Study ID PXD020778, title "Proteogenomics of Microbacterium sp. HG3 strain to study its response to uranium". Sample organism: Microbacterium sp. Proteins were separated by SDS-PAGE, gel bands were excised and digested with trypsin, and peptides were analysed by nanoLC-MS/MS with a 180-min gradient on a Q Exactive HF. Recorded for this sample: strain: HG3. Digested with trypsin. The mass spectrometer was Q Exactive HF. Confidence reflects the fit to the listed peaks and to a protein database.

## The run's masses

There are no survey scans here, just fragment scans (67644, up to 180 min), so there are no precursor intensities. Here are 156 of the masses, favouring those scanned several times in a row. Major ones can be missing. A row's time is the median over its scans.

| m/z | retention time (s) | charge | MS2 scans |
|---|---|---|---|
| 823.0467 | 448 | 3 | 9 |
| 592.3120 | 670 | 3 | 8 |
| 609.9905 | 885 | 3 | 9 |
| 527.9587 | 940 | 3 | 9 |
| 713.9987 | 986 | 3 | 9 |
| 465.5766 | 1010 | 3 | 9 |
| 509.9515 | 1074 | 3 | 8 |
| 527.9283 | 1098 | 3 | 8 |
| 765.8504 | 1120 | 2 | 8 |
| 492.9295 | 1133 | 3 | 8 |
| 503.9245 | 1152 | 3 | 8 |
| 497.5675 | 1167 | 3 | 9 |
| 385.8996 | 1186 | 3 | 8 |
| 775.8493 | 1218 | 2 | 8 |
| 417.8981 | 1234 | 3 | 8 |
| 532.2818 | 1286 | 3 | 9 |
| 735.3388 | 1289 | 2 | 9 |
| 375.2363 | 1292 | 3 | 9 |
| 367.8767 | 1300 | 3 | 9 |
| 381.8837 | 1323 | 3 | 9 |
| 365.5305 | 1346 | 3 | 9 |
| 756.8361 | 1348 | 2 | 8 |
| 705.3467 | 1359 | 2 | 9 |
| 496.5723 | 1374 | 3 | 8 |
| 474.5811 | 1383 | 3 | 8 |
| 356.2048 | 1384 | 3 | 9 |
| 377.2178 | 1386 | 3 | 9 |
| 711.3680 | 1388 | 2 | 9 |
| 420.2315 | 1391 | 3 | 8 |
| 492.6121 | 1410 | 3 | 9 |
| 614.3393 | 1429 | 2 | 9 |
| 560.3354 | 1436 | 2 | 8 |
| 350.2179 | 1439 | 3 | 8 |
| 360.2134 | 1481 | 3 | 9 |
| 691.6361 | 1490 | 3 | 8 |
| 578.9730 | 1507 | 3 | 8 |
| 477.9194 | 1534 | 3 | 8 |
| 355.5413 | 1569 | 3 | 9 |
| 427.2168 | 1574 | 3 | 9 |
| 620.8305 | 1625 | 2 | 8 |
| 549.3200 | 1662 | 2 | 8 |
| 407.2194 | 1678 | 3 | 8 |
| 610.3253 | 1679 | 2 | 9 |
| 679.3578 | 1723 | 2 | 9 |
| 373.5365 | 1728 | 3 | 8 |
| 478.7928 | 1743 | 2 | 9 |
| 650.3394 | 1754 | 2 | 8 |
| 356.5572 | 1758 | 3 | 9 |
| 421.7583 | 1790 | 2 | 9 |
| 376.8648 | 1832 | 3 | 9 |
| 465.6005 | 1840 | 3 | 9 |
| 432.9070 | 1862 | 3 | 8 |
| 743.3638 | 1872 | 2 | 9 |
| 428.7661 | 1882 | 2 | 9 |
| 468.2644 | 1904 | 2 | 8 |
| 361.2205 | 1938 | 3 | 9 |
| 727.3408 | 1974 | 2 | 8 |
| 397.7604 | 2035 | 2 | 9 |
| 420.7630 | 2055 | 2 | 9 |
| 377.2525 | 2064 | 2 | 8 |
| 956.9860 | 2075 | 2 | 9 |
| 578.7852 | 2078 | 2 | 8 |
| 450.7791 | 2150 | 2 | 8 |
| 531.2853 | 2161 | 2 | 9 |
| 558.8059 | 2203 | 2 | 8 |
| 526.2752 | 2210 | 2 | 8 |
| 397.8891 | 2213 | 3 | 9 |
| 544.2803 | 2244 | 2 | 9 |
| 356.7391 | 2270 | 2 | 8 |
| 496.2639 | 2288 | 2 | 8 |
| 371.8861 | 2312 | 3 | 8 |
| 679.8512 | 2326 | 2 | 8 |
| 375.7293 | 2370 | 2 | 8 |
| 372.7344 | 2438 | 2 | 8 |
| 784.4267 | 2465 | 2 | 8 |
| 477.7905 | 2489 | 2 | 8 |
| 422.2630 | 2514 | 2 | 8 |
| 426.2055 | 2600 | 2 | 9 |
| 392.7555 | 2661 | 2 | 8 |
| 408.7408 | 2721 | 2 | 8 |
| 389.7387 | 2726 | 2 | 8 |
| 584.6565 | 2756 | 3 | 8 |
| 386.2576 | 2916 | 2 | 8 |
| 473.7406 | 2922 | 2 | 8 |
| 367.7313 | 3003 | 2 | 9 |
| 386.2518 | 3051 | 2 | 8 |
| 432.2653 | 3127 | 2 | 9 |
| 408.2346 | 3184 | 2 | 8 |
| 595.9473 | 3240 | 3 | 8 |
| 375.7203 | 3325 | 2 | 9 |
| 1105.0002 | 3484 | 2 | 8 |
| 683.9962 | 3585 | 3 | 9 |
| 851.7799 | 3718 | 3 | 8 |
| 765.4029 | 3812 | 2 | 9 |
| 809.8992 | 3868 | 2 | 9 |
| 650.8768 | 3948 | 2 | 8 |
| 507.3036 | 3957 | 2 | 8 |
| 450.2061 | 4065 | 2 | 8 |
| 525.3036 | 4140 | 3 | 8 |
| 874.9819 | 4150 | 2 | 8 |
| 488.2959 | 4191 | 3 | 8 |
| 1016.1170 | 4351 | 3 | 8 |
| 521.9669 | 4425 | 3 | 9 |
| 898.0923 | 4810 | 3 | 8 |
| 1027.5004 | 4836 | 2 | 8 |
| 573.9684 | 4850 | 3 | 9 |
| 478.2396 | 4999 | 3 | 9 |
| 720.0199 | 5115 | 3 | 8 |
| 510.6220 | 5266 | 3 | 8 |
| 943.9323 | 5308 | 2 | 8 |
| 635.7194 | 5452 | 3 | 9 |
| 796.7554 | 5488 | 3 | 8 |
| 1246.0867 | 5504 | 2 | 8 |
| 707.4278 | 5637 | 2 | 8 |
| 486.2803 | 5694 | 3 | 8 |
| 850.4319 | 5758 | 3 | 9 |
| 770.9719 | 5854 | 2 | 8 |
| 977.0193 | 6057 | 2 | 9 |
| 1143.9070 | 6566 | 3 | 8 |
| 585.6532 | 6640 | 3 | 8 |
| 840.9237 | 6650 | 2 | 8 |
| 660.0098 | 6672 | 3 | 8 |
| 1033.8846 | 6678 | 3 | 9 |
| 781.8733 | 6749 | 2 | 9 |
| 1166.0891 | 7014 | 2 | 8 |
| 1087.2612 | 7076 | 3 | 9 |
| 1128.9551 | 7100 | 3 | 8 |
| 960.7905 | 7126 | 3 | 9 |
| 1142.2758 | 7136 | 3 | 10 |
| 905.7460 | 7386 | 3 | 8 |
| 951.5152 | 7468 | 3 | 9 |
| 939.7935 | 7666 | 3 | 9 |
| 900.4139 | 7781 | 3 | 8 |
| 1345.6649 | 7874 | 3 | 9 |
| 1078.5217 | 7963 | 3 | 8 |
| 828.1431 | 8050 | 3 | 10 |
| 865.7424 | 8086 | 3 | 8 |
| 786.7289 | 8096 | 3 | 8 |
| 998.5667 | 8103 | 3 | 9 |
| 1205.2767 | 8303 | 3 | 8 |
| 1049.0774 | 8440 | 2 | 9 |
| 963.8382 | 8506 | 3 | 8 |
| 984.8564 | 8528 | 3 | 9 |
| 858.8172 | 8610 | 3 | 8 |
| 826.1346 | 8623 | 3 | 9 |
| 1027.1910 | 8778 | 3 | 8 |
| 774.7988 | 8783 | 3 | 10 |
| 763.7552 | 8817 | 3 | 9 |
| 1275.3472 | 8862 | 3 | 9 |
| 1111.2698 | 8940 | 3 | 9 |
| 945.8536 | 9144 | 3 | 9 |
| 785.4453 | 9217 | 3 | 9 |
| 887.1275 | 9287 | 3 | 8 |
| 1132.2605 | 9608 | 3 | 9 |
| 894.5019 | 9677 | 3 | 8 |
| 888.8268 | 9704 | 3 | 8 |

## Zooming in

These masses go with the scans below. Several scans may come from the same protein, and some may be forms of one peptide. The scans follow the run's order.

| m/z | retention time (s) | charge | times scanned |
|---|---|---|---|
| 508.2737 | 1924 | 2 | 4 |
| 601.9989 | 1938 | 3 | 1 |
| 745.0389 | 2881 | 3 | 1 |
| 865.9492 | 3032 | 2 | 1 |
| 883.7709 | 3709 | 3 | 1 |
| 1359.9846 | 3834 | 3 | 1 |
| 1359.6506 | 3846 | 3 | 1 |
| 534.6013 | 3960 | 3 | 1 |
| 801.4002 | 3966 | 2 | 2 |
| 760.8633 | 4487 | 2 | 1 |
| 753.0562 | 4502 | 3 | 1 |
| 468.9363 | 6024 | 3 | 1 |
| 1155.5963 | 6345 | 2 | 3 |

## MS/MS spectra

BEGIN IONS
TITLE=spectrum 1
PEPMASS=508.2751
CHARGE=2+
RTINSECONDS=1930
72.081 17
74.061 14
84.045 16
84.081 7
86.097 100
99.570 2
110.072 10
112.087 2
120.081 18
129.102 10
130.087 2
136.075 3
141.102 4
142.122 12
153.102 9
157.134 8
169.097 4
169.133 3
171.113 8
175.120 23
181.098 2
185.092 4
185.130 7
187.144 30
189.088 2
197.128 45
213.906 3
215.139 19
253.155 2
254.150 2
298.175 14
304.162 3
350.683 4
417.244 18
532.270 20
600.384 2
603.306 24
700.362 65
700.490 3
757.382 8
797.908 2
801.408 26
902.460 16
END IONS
Fragment annotation: y1+ +R (175.120), y2+ +E (304.162), y3+ +L (417.244), y4+ +D (532.270), y5+ +A (603.306), y6+ +P (700.362), y6++ (350.683), y7+ +T (801.408), y8+ +T (902.460), b2+ +IT (215.139), b2-H2O+ (197.128), b3-H2O+ (298.175), a2+ (187.144), PA-CO internal (141.102), PA internal (169.097), immonium T (74.061), immonium E-H2O (84.045), immonium L/I (86.097), immonium R-NH3 (112.087)
Best hit: ITTPADLER - 99%

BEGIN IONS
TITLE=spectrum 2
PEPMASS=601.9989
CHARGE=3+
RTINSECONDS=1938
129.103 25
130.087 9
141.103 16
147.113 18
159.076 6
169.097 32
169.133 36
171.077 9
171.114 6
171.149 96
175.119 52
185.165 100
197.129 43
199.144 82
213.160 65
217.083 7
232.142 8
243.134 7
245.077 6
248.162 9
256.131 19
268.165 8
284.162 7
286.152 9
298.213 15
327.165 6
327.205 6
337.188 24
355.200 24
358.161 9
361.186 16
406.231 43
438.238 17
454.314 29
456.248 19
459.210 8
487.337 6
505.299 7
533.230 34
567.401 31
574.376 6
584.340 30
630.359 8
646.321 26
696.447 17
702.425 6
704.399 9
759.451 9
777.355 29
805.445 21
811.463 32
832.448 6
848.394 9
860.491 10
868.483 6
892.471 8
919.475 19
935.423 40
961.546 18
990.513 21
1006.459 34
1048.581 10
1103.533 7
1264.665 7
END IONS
Fragment annotation: y1+ +K (147.113), y7+ (704.399), y8+ +T (805.445), y9+ +S (892.471), b4+ (454.314), b5+ +L (567.401), b6+ +E (696.447), b7+ +D (811.463), b7++ (406.231), y1-H2O+ (129.103), y1-NH3+ (130.087)
Best hit: RVVVLEDTSTTGQSALK - 99%
Source protein: Orotate phosphoribosyltransferase (pyrE, A0A4Y4BE23, Microbacterium maritypicum)

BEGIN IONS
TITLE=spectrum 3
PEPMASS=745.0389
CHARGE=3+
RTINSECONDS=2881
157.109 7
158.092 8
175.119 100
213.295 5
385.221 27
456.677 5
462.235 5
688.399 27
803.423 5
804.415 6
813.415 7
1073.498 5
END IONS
Fragment annotation: y1+ +R (175.119), y4+ +TAD (462.235), y6+ +LL (688.399), y7+ +D (803.423), b3+ +RLD (385.221), b7+ (813.415), y1-H2O+ (157.109), y1-NH3+ (158.092), y10-NH3+ (1073.498)
Best hit: RLDELGESSRESADLLTADR - 90%

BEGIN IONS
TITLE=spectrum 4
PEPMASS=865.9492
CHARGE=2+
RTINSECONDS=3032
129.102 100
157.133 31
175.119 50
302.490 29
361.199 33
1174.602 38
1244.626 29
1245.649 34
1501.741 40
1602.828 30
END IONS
Fragment annotation: y1+ +R (175.119), y2+ +W (361.199), y11+ (1244.626)
Best hit: KTGAQAAIEAEGLEWR selected as M+1 - 60%; else anything else - 40%
Source protein: Orotate phosphoribosyltransferase (pyrE, A0A4Y4BE23, Microbacterium maritypicum), if the peptide is right

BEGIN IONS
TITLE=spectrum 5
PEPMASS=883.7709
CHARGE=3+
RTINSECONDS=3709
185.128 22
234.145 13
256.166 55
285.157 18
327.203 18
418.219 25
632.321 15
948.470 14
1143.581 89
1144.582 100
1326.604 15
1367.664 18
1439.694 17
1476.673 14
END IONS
Fragment annotation: y3+ +GWR (418.219), y5+ +VD (632.321), y10+ (1143.581), b13+ (1367.664), y10+ isotope (1144.582)
Best hit: SDRVHVTATDLDGHPVSIDVDGWR selected as M+2 - 60%; else anything else - 40%

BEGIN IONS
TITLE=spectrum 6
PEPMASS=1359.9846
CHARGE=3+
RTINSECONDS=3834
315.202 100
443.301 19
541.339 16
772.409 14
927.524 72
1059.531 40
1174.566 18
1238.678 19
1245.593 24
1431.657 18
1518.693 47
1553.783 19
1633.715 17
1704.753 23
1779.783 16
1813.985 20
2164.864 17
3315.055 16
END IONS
Fragment annotation: y3+ +PAK (315.202), y4+ +K (443.301), y10+ (1059.531), y11+ +D (1174.566), y12+ +A (1245.593), y14+ +AD (1431.657), y15+ +S (1518.693), y16+ +D (1633.715), y17+ +A (1704.753), b5+ (541.339), b9+ (927.524), b12+ +PVD (1238.678), b17+ (1813.985)
Best hit: VKVVDSNGKPVDLSDFIVTDDEADSADADSAEAEEKPAK selected as M+1 - 90%

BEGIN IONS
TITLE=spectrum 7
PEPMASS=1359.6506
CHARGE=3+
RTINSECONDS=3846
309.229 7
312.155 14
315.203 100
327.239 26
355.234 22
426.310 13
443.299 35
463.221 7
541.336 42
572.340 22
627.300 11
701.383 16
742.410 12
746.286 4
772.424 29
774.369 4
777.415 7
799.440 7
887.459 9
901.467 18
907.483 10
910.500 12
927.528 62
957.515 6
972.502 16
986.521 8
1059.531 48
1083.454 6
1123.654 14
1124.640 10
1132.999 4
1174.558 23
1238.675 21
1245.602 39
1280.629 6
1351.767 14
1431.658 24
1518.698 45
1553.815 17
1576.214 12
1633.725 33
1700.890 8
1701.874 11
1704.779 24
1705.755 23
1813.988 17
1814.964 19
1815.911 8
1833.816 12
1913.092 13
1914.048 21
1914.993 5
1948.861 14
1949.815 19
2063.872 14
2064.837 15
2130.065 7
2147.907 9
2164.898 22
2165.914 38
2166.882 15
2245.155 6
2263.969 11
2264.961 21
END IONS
Fragment annotation: y3+ +PAK (315.203), y4+ +K (443.299), y5+ +E (572.340), y6+ +E (701.383), y7+ +A (772.424), y8+ +E (901.467), y9+ +A (972.502), y10+ +S (1059.531), y11+ +D (1174.558), y12+ +A (1245.602), y14+ +AD (1431.658), y15+ +S (1518.698), y16+ +D (1633.725), y17+ +A (1704.779), y18+ +E (1833.816), y19+ +D (1948.861), y20+ +D (2063.872), y21+ +T (2164.898), y22+ +V (2263.969), b3+ +VKV (327.239), b4+ +V (426.310), b5+ +D (541.336), b7+ +SN (742.410), b8+ +G (799.440), b9+ +K (927.528), b11+ +PV (1123.654), b12+ +D (1238.675), b13+ +L (1351.767), b15+ +SD (1553.815), b15++ (777.415), b16+ +F (1700.890), b17+ +I (1813.988), b17++ (907.483), y21-NH3+ (2147.907), b3-H2O+ (309.229), b9-NH3+ (910.500), PVD internal (312.155), LSDF internal (463.221), PVDLSD internal (627.300), y21+ isotope (2165.914), y22+ isotope (2264.961)
Best hit: VKVVDSNGKPVDLSDFIVTDDEADSADADSAEAEEKPAK - 99%

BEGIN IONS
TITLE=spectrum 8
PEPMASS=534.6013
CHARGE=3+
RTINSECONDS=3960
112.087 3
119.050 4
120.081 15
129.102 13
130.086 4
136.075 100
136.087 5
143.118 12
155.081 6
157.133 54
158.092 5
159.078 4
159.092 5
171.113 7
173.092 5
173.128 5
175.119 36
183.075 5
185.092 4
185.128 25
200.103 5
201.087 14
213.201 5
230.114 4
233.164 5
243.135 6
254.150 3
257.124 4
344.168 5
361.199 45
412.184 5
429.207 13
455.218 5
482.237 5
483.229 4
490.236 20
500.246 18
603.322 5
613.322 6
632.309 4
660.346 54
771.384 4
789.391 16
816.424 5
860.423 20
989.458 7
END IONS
Fragment annotation: y1+ +R (175.119), y2+ +W (361.199), y3+ +E (490.236), y4+ +L (603.322), y5+ +G (660.346), y6+ +E (789.391), y7+ +A (860.423), y8+ +E (989.458), b2+ +TG (159.078), b3+ +A (230.114), b5+ +QA (429.207), b6+ +A (500.246), b7+ +I (613.322), y1-NH3+ (158.092), y2-NH3+ (344.168), y6-H2O+ (771.384), b5-NH3+ (412.184), b6-H2O+ (482.237), b6-NH3+ (483.229), GL-CO internal (143.118), AI-CO internal (157.133), GL internal (171.113), EA-CO internal (173.092), EA-H2O internal (183.075), AI internal (185.128), AQ internal (200.103), EA internal (201.087), IE internal (243.135), GAQ internal (257.124), immonium R-NH3 (112.087), immonium W (159.092)
Best hit: TGAQAAIEAEGLEWR - 99%
Source protein: Orotate phosphoribosyltransferase (pyrE, A0A4Y4BE23, Microbacterium maritypicum)

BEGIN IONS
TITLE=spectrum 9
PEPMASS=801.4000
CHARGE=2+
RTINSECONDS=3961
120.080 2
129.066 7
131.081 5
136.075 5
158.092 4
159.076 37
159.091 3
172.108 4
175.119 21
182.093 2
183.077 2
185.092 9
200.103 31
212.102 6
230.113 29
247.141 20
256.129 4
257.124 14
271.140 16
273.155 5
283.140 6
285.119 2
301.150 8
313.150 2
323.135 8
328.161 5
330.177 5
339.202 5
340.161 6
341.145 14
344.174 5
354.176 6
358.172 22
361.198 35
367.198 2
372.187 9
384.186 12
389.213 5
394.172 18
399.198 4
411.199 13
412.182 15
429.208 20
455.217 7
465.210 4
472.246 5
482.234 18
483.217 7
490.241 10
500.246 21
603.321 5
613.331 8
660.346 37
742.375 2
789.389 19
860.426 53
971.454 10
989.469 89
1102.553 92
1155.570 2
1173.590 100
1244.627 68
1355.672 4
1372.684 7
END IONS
The same neutral mass as scan 8, at another charge and at about the same time. Shared peaks include scan 8's y1+, y2+, y3+, y4+, y5+, y6+, y7+ and y8+.
Fragment annotation: y1+ +R (175.119), y2+ +W (361.198), y3+ +E (490.241), y4+ +L (603.321), y5+ +G (660.346), y6+ +E (789.389), y7+ +A (860.426), y8+ +E (989.469), y9+ +I (1102.553), y10+ +A (1173.590), y11+ +A (1244.627), y12+ +Q (1372.684), b2+ +TG (159.076), b3+ +A (230.113), b4+ +Q (358.172), b5+ +A (429.208), b6+ +A (500.246), b7+ +I (613.331), b8+ +E (742.375), y1-NH3+ (158.092), y2-NH3+ (344.174), y8-H2O+ (971.454), y10-H2O+ (1155.570), b3-H2O+ (212.102), b4-H2O+ (340.161), b4-NH3+ (341.145), b5-H2O+ (411.199), b5-NH3+ (412.182), b6-H2O+ (482.234), b6-NH3+ (483.217), a2+ (131.081), a4+ (330.177), GA internal (129.066), AQ-CO internal (172.108), AQ internal (200.103), GAQ internal (257.124), AQA internal (271.140), GAQA internal (328.161), immonium W (159.091)
Best hit: TGAQAAIEAEGLEWR - 99%
Source protein: Orotate phosphoribosyltransferase (pyrE, A0A4Y4BE23, Microbacterium maritypicum)

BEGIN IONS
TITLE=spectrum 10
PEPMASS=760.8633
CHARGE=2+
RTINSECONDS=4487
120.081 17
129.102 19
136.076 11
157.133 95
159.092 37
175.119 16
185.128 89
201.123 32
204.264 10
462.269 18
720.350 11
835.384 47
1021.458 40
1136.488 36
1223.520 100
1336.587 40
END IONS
Fragment annotation: y1+ +R (175.119), y4+ +SLS (462.269), y6+ +EE (720.350), y7+ +D (835.384), y8+ +W (1021.458), y9+ +D (1136.488), y10+ +S (1223.520), y11+ +L (1336.587), b2+ +AL (185.128), a2+ (157.133), LS internal (201.123), immonium W (159.092)
Best hit: ALLSDWDEESLSR - 99%

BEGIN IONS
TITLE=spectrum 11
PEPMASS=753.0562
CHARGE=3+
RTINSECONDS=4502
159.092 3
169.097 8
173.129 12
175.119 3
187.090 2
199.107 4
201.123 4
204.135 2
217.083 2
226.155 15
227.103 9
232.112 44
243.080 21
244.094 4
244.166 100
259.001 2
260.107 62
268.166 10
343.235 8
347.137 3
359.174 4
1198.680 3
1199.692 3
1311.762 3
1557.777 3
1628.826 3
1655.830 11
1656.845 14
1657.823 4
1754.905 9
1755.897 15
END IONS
Fragment annotation: y2+ +PK (244.166), y3+ +V (343.235), y11+ (1198.680), y12+ +L (1311.762), b2+ +VC[Carbamidomethyl] (260.107), b3+ +V (359.174), y2-H2O+ (226.155), a2+ (232.112), SL-CO internal (173.129), SL internal (201.123), SE internal (217.083), DQ internal (244.094), C[Carbamidomethyl]VS internal (347.137), y11+ isotope (1199.692)
Best hit: VC[Carbamidomethyl]VSEDQQLAESLREAVVPK - 90%

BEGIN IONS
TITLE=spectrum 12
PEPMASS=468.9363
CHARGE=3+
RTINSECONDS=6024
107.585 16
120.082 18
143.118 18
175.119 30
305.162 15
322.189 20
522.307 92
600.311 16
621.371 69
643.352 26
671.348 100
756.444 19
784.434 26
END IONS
Fragment annotation: y1+ +R (175.119), y2+ +F (322.189), y4+ +SL (522.307), y5+ +V (621.371), b6+ (600.311), b7+ +A (671.348), b8+ +L (784.434), y2-NH3+ (305.162), a7+ (643.352), immonium F (120.082)
Best hit: DRSLAGALVSLFR - 99%

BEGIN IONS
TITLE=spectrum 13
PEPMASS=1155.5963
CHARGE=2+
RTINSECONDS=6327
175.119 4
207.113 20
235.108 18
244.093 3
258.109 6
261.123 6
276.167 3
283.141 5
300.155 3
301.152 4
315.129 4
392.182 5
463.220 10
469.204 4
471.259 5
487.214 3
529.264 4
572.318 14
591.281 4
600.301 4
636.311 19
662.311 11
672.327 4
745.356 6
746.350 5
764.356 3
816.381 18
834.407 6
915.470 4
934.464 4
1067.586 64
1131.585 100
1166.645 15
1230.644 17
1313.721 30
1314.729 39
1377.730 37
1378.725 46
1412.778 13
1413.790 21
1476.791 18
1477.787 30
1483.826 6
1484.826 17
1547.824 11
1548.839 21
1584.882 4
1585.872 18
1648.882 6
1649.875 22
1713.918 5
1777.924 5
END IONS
Fragment annotation: y1+ +R (175.119), y2+ +T (276.167), y5+ +M[Oxidation]NV (636.311), y10+ (1131.585), y11+ +V (1230.644), y12+ +F (1377.730), y13+ +V (1476.791), y14+ +A (1547.824), y15+ +T (1648.882), b2+ +AY (235.108), b4+ +LD (463.220), b6+ +AG (591.281), b7+ +A (662.311), b9+ +TA (834.407), y4-H2O+ (471.259), y5-CH4SO+ (572.318), y10-CH4SO+ (1067.586), y12-CH4SO+ (1313.721), y14-CH4SO+ (1483.826), y15-CH4SO+ (1584.882), b8-H2O+ (745.356), b9-H2O+ (816.381), b10-H2O+ (915.470), a2+ (207.113), DAG internal (244.093), LDA internal (300.155), AGAT internal (301.152), DAGA internal (315.129), YLD internal (392.182), y12-CH4SO+ isotope (1314.729), y12+ isotope (1378.725), y13+ isotope (1477.787), y14+ isotope (1548.839)
Best hit: AYLDAGATAVFVPGILDM[Oxidation]NVTR - 99%

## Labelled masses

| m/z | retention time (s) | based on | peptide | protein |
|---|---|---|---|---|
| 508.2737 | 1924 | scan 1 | ITTPADLER | - |
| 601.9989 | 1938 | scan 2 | RVVVLEDTSTTGQSALK | pyrE |
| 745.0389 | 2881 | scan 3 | RLDELGESSRESADLLTADR | - |
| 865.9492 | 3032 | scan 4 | KTGAQAAIEAEGLEWR selected as M+1 (uncertain) | pyrE, if the peptide is right |
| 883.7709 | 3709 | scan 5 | SDRVHVTATDLDGHPVSIDVDGWR selected as M+2 (uncertain) | - |
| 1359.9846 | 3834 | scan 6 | VKVVDSNGKPVDLSDFIVTDDEADSADADSAEAEEKPAK selected as M+1 | - |
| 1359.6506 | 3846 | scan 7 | VKVVDSNGKPVDLSDFIVTDDEADSADADSAEAEEKPAK | - |
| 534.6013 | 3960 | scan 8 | TGAQAAIEAEGLEWR | pyrE |
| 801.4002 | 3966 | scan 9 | TGAQAAIEAEGLEWR | pyrE |
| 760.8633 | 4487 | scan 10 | ALLSDWDEESLSR | - |
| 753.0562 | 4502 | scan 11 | VC[Carbamidomethyl]VSEDQQLAESLREAVVPK | - |
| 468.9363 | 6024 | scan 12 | DRSLAGALVSLFR | - |
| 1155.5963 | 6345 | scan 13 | AYLDAGATAVFVPGILDM[Oxidation]NVTR | - |

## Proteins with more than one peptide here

- Scans 2, 8 and 9: 2 peptides of Orotate phosphoribosyltransferase (pyrE, A0A4Y4BE23, Microbacterium maritypicum). These scans cover residues 153-169 and 192-206 of its 219 residues. Scan 4 may belong here too.